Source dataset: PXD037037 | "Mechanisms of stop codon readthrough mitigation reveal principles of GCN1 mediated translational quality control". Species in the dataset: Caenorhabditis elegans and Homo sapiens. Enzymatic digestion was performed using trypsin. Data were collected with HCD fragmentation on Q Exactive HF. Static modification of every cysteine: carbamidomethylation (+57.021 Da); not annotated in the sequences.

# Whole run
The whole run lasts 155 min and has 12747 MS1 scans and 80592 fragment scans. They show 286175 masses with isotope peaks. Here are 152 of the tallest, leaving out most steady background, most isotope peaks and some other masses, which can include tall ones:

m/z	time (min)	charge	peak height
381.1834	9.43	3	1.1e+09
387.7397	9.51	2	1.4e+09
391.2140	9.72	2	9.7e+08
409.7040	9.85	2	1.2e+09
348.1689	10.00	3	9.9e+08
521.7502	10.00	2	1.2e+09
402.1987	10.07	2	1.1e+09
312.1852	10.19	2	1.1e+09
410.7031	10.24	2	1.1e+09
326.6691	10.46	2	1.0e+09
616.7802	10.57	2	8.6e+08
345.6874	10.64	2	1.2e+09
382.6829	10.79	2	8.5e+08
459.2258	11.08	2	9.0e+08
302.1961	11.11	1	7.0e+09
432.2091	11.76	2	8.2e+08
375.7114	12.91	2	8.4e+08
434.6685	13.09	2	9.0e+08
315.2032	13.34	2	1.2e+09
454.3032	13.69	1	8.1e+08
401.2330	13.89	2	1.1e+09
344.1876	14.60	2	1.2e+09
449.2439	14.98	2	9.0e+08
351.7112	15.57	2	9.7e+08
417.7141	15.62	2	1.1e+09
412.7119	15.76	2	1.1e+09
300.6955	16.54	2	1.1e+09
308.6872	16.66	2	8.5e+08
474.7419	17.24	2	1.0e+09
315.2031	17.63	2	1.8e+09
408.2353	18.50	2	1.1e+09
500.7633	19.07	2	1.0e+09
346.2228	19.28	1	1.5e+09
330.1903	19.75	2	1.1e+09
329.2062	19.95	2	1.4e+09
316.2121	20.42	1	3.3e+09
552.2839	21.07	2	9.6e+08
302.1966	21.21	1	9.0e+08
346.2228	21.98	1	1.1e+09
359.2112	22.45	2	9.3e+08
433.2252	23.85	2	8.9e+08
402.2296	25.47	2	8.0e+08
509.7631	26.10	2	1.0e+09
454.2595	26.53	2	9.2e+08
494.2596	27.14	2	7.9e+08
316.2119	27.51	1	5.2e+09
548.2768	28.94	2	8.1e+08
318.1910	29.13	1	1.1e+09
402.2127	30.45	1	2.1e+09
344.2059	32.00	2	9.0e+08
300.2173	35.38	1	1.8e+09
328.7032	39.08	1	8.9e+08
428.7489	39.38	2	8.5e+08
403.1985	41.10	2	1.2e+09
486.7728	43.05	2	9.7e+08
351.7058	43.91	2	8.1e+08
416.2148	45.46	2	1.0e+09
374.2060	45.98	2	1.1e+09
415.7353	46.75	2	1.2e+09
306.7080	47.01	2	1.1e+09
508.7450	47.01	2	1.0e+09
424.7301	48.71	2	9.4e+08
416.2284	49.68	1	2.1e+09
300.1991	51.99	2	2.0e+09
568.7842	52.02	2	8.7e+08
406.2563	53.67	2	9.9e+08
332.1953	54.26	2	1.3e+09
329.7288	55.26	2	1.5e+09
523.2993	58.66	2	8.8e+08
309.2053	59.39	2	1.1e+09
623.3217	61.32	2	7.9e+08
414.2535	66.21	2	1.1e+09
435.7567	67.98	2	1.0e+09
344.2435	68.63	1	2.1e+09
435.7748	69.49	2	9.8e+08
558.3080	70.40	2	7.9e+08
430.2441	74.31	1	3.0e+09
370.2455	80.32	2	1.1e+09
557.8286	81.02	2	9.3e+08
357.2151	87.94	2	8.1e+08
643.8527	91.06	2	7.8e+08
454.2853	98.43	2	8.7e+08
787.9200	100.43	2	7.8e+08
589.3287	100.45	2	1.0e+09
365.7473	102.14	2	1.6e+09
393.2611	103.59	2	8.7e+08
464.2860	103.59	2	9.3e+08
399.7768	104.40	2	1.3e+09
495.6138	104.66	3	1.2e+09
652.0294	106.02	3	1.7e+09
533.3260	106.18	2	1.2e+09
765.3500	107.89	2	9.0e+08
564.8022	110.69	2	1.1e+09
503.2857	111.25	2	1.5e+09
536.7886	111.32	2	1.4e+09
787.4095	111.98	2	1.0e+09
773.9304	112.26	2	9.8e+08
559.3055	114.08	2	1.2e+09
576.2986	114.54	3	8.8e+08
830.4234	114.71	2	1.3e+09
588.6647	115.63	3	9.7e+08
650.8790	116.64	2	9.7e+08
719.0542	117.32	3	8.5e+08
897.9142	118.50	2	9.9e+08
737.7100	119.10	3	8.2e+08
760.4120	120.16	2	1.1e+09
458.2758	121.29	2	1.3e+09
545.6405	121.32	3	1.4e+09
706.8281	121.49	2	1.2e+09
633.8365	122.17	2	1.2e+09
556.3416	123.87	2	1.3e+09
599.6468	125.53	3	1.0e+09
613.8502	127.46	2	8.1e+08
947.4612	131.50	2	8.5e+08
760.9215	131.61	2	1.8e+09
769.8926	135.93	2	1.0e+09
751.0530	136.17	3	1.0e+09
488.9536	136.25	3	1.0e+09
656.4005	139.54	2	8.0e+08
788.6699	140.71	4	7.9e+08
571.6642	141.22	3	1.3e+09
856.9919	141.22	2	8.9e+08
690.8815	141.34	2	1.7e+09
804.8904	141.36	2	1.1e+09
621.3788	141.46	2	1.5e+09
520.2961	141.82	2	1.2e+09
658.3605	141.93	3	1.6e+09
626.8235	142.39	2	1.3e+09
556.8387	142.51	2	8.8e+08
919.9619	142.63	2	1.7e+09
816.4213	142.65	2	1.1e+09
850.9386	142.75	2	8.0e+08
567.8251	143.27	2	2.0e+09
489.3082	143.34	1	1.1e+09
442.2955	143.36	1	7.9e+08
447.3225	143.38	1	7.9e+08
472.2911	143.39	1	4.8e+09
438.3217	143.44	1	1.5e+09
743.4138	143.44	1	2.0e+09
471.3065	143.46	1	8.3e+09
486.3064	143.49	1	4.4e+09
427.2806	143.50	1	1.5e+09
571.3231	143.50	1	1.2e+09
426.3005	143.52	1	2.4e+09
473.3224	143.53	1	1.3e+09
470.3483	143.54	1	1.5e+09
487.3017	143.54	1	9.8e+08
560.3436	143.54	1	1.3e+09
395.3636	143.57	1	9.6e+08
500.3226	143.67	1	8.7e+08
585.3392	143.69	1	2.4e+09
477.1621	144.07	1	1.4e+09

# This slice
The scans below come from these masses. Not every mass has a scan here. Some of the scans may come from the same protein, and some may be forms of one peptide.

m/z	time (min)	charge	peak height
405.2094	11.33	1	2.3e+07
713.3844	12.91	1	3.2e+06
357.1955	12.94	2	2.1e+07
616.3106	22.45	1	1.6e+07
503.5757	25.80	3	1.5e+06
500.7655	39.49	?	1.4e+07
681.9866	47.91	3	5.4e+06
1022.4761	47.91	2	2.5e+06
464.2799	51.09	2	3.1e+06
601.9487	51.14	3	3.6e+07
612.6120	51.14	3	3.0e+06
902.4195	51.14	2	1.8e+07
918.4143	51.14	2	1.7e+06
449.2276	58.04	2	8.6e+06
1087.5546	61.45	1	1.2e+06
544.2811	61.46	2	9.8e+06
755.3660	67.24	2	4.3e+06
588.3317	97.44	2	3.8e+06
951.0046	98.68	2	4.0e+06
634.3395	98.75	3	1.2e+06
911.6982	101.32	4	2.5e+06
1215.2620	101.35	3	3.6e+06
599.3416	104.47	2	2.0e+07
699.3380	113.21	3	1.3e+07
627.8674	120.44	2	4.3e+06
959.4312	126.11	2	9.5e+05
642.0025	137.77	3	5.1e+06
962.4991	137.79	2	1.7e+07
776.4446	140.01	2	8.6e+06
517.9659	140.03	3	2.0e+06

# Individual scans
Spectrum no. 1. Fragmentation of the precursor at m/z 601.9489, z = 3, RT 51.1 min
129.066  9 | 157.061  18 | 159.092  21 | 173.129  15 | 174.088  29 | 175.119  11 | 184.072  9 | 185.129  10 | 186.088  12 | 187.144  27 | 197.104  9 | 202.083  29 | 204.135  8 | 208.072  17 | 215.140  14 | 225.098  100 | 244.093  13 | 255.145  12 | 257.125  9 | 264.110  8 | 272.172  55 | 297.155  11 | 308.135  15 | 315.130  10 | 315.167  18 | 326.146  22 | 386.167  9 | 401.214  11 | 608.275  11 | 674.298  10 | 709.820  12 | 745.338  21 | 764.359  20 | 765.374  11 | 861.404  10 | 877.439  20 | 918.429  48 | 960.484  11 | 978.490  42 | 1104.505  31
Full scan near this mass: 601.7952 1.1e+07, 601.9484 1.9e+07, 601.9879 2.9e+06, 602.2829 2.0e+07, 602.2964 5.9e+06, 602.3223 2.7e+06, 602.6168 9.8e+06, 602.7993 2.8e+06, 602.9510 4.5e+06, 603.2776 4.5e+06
Marked peaks: 204.135 = y(2) +GK; 861.404 = y(7); 918.429 = y(8) +G; 1104.505 = y(9) +W; 674.298 = y(11)(2+) +NE; 709.820 = y(12)(2+) +A; 745.338 = y(13)(2+) +A; 202.083 = b(2) +NS; 315.167 = b(3) +L; 608.275 = y(10)-H2O(2+); 184.072 = b(2)-H2O; 297.155 = b(3)-H2O; 174.088 = a(2); 257.125 = int(AAN); 315.130 = int(ANE); 386.167 = int(AANE); 159.092 = W immonium
Possible sequences:
- NSLAANEWGNEEREGK (99%)

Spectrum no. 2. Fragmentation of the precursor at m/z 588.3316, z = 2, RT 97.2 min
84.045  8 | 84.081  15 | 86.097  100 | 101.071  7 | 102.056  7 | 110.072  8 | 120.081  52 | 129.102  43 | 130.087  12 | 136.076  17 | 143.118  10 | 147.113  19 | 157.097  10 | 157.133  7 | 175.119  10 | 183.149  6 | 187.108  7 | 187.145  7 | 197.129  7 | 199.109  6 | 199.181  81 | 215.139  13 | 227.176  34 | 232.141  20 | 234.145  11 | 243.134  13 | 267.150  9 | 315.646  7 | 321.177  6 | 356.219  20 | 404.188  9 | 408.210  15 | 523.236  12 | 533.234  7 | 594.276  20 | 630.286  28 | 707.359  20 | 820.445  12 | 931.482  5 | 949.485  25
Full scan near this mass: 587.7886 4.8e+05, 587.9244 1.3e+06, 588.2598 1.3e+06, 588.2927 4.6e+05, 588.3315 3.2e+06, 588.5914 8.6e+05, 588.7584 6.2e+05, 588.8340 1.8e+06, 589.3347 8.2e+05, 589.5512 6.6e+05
Marked peaks: 147.113 = y(1) +K; 234.145 = y(2) +S; 321.177 = y(3) +S; 408.210 = y(4) +S; 523.236 = y(5) +D; 594.276 = y(6) +A; 707.359 = y(7) +L; 820.445 = y(8) +I; 949.485 = y(9) +E; 227.176 = b(2) +LI; 356.219 = b(3) +E; 129.102 = y(1)-H2O; 130.087 = y(1)-NH3; 931.482 = y(9)-H2O; 199.181 = a(2); 215.139 = int(IE-CO); 243.134 = int(IE); 84.045 = E-H2O immonium; 84.081 = K-NH3 immonium; 86.097 = L/I immonium; 102.056 = E immonium
Possible sequences:
- LIEILADSSSK (99%)

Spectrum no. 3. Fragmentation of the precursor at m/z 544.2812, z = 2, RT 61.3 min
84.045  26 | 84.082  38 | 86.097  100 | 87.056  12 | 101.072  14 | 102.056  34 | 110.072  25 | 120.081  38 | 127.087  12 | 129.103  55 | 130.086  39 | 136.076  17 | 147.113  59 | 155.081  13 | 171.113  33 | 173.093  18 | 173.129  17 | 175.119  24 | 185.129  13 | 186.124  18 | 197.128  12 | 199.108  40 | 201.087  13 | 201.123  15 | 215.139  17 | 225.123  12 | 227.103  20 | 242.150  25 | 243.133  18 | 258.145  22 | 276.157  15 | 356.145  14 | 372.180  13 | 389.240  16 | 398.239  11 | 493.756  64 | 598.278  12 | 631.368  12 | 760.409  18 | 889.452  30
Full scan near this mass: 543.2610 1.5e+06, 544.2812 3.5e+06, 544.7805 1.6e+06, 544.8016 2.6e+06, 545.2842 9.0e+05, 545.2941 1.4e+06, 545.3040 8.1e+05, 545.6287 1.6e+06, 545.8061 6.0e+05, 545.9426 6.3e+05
Marked peaks: 147.113 = y(1) +K; 276.157 = y(2) +E; 389.240 = y(3) +I; 631.368 = y(5) +LE; 760.409 = y(6) +E; 889.452 = y(7) +E; 493.756 = y(8)(2+) +P; 199.108 = b(2) +TP; 129.103 = y(1)-H2O; 130.086 = y(1)-NH3; 258.145 = y(2)-H2O; 171.113 = a(2); 215.139 = int(EL-CO); 225.123 = int(EL-H2O); 227.103 = int(PE); 243.133 = int(EL); 356.145 = int(PEE); 372.180 = int(EEL); 84.045 = E-H2O immonium; 84.082 = K-NH3 immonium; 86.097 = L/I immonium; 102.056 = E immonium
Possible sequences:
- TPEELEIEK (99%)

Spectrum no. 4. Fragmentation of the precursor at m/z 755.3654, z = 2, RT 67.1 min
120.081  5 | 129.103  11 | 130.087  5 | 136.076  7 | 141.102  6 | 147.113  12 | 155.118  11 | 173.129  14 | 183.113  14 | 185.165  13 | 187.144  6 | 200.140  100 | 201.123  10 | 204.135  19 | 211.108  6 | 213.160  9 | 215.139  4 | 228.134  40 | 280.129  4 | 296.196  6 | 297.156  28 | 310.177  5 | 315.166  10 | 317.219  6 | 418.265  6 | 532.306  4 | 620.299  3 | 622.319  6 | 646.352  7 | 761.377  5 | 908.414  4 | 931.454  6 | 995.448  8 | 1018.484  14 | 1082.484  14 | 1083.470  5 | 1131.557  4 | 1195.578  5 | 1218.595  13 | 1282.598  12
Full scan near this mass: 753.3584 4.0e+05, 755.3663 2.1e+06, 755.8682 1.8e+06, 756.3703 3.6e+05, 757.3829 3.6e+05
Marked peaks: 147.113 = y(1) +K; 204.135 = y(2) +G; 317.219 = y(3) +L; 418.265 = y(4) +T; 532.306 = y(5) +N; 646.352 = y(6) +N; 761.377 = y(7) +D; 908.414 = y(8) +M[+15.9949]; 995.448 = y(9) +S; 1082.484 = y(10) +S; 1282.598 = y(12) +SL; 228.134 = b(2) +NI; 315.166 = b(3) +S; 129.103 = y(1)-H2O; 130.087 = y(1)-NH3; 931.454 = y(9)-CH4SO; 1018.484 = y(10)-CH4SO; 1218.595 = y(12)-CH4SO; 211.108 = b(2)-NH3; 297.156 = b(3)-H2O; 200.140 = a(2); 173.129 = int(IS-CO); 183.113 = int(IS-H2O); 187.144 = int(TL-CO); 201.123 = int(IS); 215.139 = int(TL)
Possible sequences:
- NISLSSM[+15.9949]DNNTLGK (99%)

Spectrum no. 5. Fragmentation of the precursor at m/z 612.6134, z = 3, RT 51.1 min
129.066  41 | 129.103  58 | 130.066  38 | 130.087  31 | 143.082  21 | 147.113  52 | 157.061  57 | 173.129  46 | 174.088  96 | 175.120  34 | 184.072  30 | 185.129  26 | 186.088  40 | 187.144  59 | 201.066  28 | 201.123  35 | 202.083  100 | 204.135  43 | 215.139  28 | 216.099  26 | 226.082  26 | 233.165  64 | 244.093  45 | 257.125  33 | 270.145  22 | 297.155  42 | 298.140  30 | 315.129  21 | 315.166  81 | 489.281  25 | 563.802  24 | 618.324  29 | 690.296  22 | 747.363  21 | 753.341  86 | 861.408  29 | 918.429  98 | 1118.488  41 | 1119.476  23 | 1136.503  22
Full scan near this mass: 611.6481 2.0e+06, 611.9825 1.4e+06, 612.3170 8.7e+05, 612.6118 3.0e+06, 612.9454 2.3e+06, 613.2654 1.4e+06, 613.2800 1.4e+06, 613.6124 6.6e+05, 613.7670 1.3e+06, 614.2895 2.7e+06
Against scan 1, the neutral mass is about 31.99 Da heavier. Shared peaks include that scan's b(2), b(3), y(2), y(7) and y(8). Moved by the same mass, divided by the ion's charge: scan 1's y(9) to 1136.503, y(11)(2+) to 690.296.
Marked peaks: 147.113 = y(1) +K; 204.135 = y(2) +G; 489.281 = y(4) +RE; 618.324 = y(5) +E; 747.363 = y(6) +E; 861.408 = y(7) +N; 918.429 = y(8) +G; 1136.503 = y(9) +W[+31.9898]; 690.296 = y(11)(2+) +NE; 202.083 = b(2) +NS; 315.166 = b(3) +L; 129.103 = y(1)-H2O; 130.087 = y(1)-NH3; 1118.488 = y(9)-H2O; 1119.476 = y(9)-NH3; 184.072 = b(2)-H2O; 297.155 = b(3)-H2O; 298.140 = b(3)-NH3; 174.088 = a(2); 143.082 = int(AA); 173.129 = int(SL-CO); 185.129 = int(LA); 186.088 = int(AN); 201.123 = int(SL); 216.099 = int(NE-CO); 226.082 = int(NE-H2O); 244.093 = int(NE); 257.125 = int(AAN); 315.129 = int(ANE)
Possible sequences:
- NSLAANEW[+31.9898]GNEEREGK (90%)

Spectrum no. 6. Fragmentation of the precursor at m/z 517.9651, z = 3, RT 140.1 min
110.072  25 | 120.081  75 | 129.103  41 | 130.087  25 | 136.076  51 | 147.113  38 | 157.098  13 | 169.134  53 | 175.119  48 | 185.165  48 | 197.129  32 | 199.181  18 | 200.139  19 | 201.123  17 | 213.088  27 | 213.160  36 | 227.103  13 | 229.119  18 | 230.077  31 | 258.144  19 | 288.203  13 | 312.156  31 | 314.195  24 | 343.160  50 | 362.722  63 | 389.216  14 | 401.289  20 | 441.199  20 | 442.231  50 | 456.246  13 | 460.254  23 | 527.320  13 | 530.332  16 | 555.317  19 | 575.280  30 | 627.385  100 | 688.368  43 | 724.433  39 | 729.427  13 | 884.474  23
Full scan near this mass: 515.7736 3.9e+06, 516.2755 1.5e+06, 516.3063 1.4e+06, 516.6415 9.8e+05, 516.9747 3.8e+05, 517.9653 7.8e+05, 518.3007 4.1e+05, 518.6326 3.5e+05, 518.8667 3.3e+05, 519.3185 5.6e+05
Marked peaks: 147.113 = y(1) +K; 389.216 = y(3) +NQ; 460.254 = y(4) +A; 575.280 = y(5) +D; 688.368 = y(6) +L; 213.160 = b(2) +VI; 442.231 = b(4) +ND; 555.317 = b(5) +I; 129.103 = y(1)-H2O; 130.087 = y(1)-NH3; 258.144 = y(2)-NH3; 185.165 = a(2); 527.320 = a(5); 343.160 = int(IND); 456.246 = int(INDI)
Possible sequences:
- VINDILPVLDANQK (99%)

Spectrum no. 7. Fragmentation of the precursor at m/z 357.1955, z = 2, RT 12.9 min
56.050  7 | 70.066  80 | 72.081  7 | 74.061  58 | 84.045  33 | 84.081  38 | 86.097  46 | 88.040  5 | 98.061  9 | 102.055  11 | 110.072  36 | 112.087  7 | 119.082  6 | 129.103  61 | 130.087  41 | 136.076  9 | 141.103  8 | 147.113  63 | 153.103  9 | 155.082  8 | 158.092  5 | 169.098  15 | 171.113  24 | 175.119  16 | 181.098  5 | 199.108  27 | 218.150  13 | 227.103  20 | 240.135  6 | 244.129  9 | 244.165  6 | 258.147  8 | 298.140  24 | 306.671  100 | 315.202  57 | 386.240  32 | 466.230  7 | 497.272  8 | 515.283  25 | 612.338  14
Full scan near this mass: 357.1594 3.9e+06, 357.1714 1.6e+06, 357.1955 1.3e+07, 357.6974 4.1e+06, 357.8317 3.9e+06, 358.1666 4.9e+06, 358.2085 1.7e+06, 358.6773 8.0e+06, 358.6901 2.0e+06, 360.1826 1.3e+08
Marked peaks: 147.113 = y(1) +K; 218.150 = y(2) +A; 315.202 = y(3) +P; 386.240 = y(4) +A; 515.283 = y(5) +E; 258.147 = y(5)(2+); 612.338 = y(6) +P; 306.671 = y(6)(2+); 199.108 = b(2) +TP; 129.103 = y(1)-H2O; 130.087 = y(1)-NH3; 497.272 = y(5)-H2O; 181.098 = b(2)-H2O; 74.061 = a(1); 171.113 = a(2); 141.103 = int(AP-CO); 169.098 = int(AP); 227.103 = int(PE); 240.135 = int(APA); 298.140 = int(PEA); 466.230 = int(PEAPA); 70.066 = P immonium; 84.045 = E-H2O immonium; 84.081 = K-NH3 immonium; 102.055 = E immonium
Possible sequences:
- TPEAPAK (99%)

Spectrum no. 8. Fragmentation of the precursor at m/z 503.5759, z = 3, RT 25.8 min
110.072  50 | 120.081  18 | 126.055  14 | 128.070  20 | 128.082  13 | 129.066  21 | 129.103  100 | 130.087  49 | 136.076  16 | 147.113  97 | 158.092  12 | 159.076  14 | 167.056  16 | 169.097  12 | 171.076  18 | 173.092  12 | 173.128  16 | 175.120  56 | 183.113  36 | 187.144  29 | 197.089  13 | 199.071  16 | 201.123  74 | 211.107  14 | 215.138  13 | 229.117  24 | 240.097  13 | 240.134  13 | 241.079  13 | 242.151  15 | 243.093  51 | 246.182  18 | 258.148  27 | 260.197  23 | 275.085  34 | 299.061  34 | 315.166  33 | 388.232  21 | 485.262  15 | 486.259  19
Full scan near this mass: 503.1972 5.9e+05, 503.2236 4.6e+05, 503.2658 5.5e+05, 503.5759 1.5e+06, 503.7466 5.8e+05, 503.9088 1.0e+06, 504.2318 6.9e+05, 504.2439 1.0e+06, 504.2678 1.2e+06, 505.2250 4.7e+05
Marked peaks: 147.113 = y(1) +K; 260.197 = y(2) +L; 129.103 = y(1)-H2O; 130.087 = y(1)-NH3; 199.071 = b(2)-H2O
Possible sequences:
- ESEEREEATTSLK (60%)

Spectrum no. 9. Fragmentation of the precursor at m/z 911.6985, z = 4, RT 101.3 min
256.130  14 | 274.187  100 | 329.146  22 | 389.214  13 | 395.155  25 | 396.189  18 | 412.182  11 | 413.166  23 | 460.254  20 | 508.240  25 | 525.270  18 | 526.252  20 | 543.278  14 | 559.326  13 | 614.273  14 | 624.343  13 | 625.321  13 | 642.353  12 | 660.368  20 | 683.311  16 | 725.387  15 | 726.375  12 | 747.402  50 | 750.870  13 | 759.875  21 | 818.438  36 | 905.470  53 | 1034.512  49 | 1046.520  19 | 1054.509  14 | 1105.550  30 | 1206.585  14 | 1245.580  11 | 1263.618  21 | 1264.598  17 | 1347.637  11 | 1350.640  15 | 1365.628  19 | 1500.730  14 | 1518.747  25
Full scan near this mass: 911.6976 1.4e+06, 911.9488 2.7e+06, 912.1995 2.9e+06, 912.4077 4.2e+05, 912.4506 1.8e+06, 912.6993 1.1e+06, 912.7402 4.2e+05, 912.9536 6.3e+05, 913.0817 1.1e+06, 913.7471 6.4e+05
Marked peaks: 274.187 = y(2) +VR; 389.214 = y(3) +D; 460.254 = y(4) +A; 559.326 = y(5) +V; 660.368 = y(6) +T; 747.402 = y(7) +S; 818.438 = y(8) +A; 905.470 = y(9) +S; 1034.512 = y(10) +E; 1105.550 = y(11) +A; 1263.618 = y(13) +GT; 1350.640 = y(14) +S; 1518.747 = y(16) +PA; 759.875 = y(16)(2+); 329.146 = b(3) +QAE; 543.278 = b(5) +TL; 1500.730 = y(16)-H2O; 750.870 = y(16)-H2O(2+); 412.182 = b(4)-H2O; 413.166 = b(4)-NH3; 525.270 = b(5)-H2O; 526.252 = b(5)-NH3; 625.321 = b(6)-NH3; 725.387 = b(7)-H2O; 726.375 = b(7)-NH3; 1054.509 = b(21)-H2O(2+); 256.130 = int(PAS)
Possible sequences:
- QAETLVTPVSSPHASDTTTTTPASGTAESASTVADVR (90%)

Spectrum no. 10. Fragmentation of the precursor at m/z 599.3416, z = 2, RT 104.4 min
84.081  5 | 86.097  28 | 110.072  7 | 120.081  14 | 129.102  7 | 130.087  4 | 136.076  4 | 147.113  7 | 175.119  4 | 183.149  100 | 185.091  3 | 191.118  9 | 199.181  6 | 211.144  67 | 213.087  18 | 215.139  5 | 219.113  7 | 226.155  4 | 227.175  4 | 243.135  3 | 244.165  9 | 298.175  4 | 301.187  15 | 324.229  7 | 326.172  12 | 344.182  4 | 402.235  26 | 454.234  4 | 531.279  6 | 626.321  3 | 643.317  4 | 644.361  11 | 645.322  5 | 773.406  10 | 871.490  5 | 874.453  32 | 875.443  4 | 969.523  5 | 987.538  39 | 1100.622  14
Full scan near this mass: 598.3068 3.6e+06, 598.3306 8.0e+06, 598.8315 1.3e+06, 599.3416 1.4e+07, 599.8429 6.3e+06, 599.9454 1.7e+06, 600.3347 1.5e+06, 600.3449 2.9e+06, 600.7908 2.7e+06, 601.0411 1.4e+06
Marked peaks: 147.113 = y(1) +K; 244.165 = y(2) +P; 301.187 = y(3) +G; 402.235 = y(4) +T; 531.279 = y(5) +E; 644.361 = y(6) +L; 773.406 = y(7) +E; 874.453 = y(8) +T; 987.538 = y(9) +L; 1100.622 = y(10) +L; 211.144 = b(2) +PL; 324.229 = b(3) +L; 129.102 = y(1)-H2O; 130.087 = y(1)-NH3; 226.155 = y(2)-H2O; 969.523 = y(9)-H2O; 183.149 = a(2); 199.181 = int(LL-CO); 215.139 = int(LT); 227.175 = int(LL); 243.135 = int(EL); 326.172 = int(LTE-H2O); 344.182 = int(LTE); 84.081 = K-NH3 immonium; 86.097 = L/I immonium
Possible sequences:
- PLLTELETGPK (99%)

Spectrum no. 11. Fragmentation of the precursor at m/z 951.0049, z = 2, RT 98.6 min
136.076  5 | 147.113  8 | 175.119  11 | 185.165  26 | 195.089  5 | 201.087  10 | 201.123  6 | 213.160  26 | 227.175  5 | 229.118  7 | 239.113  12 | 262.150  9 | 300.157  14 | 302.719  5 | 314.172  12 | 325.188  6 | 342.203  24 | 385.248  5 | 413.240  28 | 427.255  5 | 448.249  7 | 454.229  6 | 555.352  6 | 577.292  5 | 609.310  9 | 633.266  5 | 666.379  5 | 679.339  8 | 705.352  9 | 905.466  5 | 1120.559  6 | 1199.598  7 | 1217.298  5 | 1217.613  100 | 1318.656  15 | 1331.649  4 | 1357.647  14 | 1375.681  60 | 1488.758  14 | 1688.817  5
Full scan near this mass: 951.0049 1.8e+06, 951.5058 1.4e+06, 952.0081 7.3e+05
Marked peaks: 175.119 = y(1) +R; 262.150 = y(2) +S; 448.249 = y(4) +SV; 577.292 = y(5) +E; 705.352 = y(6) +Q; 905.466 = y(8) +TV; 1120.559 = y(10) +SQ; 1217.613 = y(11) +P; 609.310 = y(11)(2+); 1318.656 = y(12) +T; 1375.681 = y(13) +G; 1488.758 = y(14) +L; 213.160 = b(2) +LV; 342.203 = b(3) +E; 413.240 = b(4) +A; 1199.598 = y(11)-H2O; 679.339 = y(13)-H2O(2+); 666.379 = b(7)-H2O; 185.165 = a(2); 201.087 = int(EA); 201.123 = int(TV); 229.118 = int(VE); 300.157 = int(VEA); 314.172 = int(EAL)
Possible sequences:
- LVEALGTPSQTVQESVSR (99%)

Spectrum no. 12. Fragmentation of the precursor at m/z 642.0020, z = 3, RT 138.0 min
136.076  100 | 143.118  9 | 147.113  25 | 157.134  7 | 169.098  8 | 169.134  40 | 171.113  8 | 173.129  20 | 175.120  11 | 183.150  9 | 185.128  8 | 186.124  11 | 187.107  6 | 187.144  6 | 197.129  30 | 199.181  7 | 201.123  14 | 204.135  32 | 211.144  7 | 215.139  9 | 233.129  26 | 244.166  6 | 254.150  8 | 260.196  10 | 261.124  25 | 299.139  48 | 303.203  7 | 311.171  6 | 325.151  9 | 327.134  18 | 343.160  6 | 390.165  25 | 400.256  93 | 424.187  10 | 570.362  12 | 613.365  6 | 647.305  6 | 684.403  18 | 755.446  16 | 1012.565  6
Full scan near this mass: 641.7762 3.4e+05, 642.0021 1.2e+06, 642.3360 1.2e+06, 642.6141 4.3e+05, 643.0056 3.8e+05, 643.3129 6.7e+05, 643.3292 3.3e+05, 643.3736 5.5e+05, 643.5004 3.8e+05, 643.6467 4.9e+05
Marked peaks: 147.113 = y(1) +K; 204.135 = y(2) +G; 303.203 = y(3) +V; 400.256 = y(4) +P; 570.362 = y(6) +GL; 684.403 = y(7) +N; 755.446 = y(8) +A; 327.134 = b(2) +YY; 424.187 = b(3) +P; 186.124 = y(2)-H2O; 187.107 = y(2)-NH3; 299.139 = a(2); 143.118 = int(GL-CO); 157.134 = int(LA-CO); 169.134 = int(PV-CO); 171.113 = int(GL); 183.150 = int(LP-CO); 185.128 = int(LA); 197.129 = int(PV); 211.144 = int(LP); 233.129 = int(YP-CO); 254.150 = int(PVG); 261.124 = int(YP); 390.165 = int(PYE); 647.305 = int(PYESGL); 136.076 = Y immonium
Possible sequences:
- YYPVPYESGLANGLPVGK (99%)

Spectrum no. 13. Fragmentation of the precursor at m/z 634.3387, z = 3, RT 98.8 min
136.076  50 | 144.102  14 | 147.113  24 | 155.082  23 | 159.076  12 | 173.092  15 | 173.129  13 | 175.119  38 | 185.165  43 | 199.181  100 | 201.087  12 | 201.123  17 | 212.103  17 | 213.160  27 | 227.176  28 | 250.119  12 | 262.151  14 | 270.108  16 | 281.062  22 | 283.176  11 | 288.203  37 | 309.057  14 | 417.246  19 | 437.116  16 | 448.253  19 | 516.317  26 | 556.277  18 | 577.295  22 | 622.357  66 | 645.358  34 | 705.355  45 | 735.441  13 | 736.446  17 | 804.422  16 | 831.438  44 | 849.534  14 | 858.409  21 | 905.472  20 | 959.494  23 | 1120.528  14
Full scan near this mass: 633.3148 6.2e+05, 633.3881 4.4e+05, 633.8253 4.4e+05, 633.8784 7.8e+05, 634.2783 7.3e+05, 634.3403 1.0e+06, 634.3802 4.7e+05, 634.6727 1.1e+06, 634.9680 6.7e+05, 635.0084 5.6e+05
The same neutral mass as scan 11, in a different charge state and at about the same time. Shared peaks include scan 11's b(2), y(1), y(2), y(4), y(5), y(6) and y(8).
Marked peaks: 175.119 = y(1) +R; 262.151 = y(2) +S; 448.253 = y(4) +SV; 577.295 = y(5) +E; 705.355 = y(6) +Q; 804.422 = y(7) +V; 905.472 = y(8) +T; 213.160 = b(2) +LV; 185.165 = a(2)
Possible sequences:
- LVEALGTPSQTVQESVSR (90%)

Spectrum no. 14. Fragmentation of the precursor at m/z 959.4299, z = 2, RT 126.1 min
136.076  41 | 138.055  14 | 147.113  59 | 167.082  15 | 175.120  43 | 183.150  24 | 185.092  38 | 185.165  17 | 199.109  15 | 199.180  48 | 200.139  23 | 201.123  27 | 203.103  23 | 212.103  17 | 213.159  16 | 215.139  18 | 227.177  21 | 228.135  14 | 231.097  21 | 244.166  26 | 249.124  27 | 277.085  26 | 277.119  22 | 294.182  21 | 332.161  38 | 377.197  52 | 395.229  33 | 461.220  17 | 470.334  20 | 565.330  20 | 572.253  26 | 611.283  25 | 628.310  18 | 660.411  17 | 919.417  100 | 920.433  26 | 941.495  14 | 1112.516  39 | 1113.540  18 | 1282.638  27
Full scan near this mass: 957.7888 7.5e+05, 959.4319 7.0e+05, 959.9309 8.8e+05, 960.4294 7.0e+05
Marked peaks: 147.113 = y(1) +K; 294.182 = y(2) +F; 395.229 = y(3) +T; 565.330 = y(5) +AV; 1112.516 = y(10); 1282.638 = y(12) +GL; 231.097 = b(2) +TE; 203.103 = a(2)
Possible sequences:
- TEM[+15.9949]EEGLSAEMEAVTFK (90%)

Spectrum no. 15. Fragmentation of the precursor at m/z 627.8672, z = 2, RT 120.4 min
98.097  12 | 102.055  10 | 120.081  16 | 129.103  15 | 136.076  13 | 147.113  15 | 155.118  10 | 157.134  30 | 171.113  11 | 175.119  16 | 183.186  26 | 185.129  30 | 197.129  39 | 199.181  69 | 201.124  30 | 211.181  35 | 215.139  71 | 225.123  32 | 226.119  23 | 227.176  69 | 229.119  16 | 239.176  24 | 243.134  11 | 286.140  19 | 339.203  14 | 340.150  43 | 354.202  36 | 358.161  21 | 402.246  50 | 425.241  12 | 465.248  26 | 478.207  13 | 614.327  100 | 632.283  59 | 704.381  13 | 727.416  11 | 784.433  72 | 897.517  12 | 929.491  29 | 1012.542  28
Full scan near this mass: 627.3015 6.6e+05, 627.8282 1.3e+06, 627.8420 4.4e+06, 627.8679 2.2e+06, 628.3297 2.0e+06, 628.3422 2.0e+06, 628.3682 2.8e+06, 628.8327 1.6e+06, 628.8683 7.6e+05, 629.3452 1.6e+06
Marked peaks: 147.113 = y(1) +K; 478.207 = y(4) +NGC; 704.381 = y(6) +LI; 929.491 = y(8) +PQ; 465.248 = y(8)(2+); 227.176 = b(2) +LI; 129.103 = y(1)-H2O; 199.181 = a(2)
Possible sequences:
- LIVPQLINGCK (99%)

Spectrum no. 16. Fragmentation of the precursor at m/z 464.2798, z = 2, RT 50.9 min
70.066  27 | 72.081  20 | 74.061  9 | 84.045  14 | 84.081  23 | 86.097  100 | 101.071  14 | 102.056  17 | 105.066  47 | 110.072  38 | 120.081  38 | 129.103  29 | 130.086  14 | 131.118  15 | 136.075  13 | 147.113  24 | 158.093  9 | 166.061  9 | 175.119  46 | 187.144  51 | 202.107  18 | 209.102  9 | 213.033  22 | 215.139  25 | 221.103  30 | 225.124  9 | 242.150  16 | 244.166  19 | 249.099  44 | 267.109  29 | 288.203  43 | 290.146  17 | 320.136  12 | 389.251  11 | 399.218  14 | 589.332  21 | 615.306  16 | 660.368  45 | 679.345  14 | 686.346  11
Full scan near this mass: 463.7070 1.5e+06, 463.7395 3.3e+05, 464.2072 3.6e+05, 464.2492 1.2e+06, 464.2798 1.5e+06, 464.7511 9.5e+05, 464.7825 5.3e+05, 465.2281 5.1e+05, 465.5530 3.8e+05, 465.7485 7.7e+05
Marked peaks: 147.113 = y(1) +K; 244.166 = y(2) +P; 215.139 = b(2) +TI; 129.103 = y(1)-H2O; 130.086 = y(1)-NH3; 74.061 = a(1); 187.144 = a(2); 70.066 = P immonium; 72.081 = V immonium; 84.045 = E-H2O immonium; 84.081 = K-NH3 immonium; 86.097 = L/I immonium; 101.071 = Q immonium; 102.056 = E immonium
Possible sequences:
- TIIVEQPK (90%)

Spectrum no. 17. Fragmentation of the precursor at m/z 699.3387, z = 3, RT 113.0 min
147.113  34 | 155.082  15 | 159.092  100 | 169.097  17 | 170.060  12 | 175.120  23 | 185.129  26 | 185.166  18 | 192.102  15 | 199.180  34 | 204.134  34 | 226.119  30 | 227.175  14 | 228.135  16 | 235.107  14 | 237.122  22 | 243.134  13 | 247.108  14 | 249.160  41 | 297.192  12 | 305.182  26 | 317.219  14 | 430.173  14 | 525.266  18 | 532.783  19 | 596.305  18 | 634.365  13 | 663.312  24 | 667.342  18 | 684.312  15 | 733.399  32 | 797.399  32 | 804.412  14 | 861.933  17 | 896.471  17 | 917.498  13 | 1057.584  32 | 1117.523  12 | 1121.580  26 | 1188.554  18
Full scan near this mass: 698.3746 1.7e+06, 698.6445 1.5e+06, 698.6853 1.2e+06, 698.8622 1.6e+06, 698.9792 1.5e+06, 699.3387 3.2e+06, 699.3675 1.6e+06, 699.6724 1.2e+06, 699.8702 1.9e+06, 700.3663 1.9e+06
Marked peaks: no assignments
Possible sequences: none found

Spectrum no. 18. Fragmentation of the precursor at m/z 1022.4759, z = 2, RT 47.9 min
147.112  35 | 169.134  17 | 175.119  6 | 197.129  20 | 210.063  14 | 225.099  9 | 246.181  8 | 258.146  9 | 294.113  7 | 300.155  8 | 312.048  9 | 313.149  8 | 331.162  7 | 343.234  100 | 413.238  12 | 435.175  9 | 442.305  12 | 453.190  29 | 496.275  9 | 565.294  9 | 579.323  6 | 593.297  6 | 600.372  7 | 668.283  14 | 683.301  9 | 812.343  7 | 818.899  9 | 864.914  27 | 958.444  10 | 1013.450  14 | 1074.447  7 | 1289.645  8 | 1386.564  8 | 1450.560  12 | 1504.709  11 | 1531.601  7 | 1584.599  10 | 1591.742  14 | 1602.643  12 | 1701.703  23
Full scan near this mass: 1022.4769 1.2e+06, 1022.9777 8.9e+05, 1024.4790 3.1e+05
Marked peaks: 147.112 = y(1) +K; 246.181 = y(2) +V; 343.234 = y(3) +P; 442.305 = y(4) +V; 600.372 = y(6) +SA; 1289.645 = y(14); 1504.709 = y(17) +GAS; 1591.742 = y(18) +S; 864.914 = y(19)(2+) +H; 453.190 = b(3) +EWH; 668.283 = b(6) +SGA; 812.343 = b(8) +SG; 1531.601 = b(16); 1602.643 = b(17) +A; 1701.703 = b(18) +V; 435.175 = b(3)-H2O; 1013.450 = parent-H2O(2+); 169.134 = int(VP-CO); 197.129 = int(VP); 225.099 = int(HS); 258.146 = int(SAV)
Possible sequences:
- EWHSGASGGGNTSSESAVPVK (99%)

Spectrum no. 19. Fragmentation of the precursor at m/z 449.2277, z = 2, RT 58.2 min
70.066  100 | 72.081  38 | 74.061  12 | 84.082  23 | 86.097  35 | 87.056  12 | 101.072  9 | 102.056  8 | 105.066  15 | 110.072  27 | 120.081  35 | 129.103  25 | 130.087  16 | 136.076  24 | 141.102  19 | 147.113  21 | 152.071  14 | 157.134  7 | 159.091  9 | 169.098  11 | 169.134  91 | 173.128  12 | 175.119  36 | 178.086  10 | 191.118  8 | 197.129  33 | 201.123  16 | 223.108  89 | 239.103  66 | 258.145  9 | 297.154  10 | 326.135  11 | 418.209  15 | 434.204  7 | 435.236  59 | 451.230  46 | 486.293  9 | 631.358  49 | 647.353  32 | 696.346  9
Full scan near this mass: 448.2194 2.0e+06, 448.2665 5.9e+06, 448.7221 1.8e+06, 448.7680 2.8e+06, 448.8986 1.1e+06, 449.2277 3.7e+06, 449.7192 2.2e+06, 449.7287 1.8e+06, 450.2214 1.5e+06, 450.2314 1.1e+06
Marked peaks: 175.119 = y(1) +R; 451.230 = y(3) +P[+15.9949]Y; 647.353 = y(5) +PV; 434.204 = y(3)-NH3; 223.108 = a(2); 70.066 = P immonium; 72.081 = V immonium; 136.076 = Y immonium
Possible sequences:
- SYPVP[+15.9949]YR (25%)
- SYP[+15.9949]VPYR (15%)

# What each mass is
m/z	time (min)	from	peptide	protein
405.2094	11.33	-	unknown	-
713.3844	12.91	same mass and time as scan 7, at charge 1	TPEAPAK	ifg-1
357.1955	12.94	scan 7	TPEAPAK	ifg-1
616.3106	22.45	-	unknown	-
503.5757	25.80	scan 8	ESEEREEATTSLK (uncertain)	eel-1, if the peptide is right
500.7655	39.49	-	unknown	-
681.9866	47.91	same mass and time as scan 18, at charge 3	EWHSGASGGGNTSSESAVPVK	ifg-1
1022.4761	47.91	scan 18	EWHSGASGGGNTSSESAVPVK	ifg-1
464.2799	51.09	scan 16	TIIVEQPK	eel-1
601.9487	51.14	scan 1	NSLAANEWGNEEREGK	lec-1
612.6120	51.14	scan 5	NSLAANEW[+31.9898]GNEEREGK	lec-1
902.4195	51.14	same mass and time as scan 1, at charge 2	NSLAANEWGNEEREGK	lec-1
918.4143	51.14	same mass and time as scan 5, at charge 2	NSLAANEW[+31.9898]GNEEREGK	lec-1
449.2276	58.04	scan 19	SYPVP[+15.9949]YR (only a guess)	lec-1, if the peptide is right
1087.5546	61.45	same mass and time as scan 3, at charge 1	TPEELEIEK	ifg-1
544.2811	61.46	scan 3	TPEELEIEK	ifg-1
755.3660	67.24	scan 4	NISLSSM[+15.9949]DNNTLGK	ifg-1
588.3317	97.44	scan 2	LIEILADSSSK	gcn-1
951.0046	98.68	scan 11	LVEALGTPSQTVQESVSR	gcn-1
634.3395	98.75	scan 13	LVEALGTPSQTVQESVSR	gcn-1
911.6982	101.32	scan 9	QAETLVTPVSSPHASDTTTTTPASGTAESASTVADVR	ifg-1
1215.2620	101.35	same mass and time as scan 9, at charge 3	QAETLVTPVSSPHASDTTTTTPASGTAESASTVADVR	ifg-1
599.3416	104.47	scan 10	PLLTELETGPK	gcn-1
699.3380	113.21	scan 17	unknown	-
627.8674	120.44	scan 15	LIVPQLINGCK	gcn-1
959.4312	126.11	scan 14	TEM[+15.9949]EEGLSAEMEAVTFK	ifg-1
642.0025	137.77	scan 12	YYPVPYESGLANGLPVGK	lec-1
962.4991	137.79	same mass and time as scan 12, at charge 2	YYPVPYESGLANGLPVGK	lec-1
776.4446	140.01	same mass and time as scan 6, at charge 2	VINDILPVLDANQK	gcn-1
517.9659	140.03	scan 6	VINDILPVLDANQK	gcn-1

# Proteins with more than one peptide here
- Scans 1, 5 and 12: 2 peptides of 32 kDa beta-galactoside-binding lectin (lec-1, P36573). These scans cover residues 147-164 and 206-221 of its 279 residues. Scan 19 may belong here too.
- Scans 2, 6, 10, 11, 13 and 15: 5 peptides of TOG domain-containing protein (gcn-1, B3CJ34). These scans cover residues 467-477, 1313-1330, 1512-1522, 1933-1946 and 2554-2564 of its 2634 residues.
- Scans 3, 4, 7, 9, 14 and 18: 6 peptides of MIF4G domain-containing protein (ifg-1, A0A486WX07). These scans cover residues 256-262, 269-305, 344-352, 847-860, 864-884 and 1132-1148 of its 1160 residues.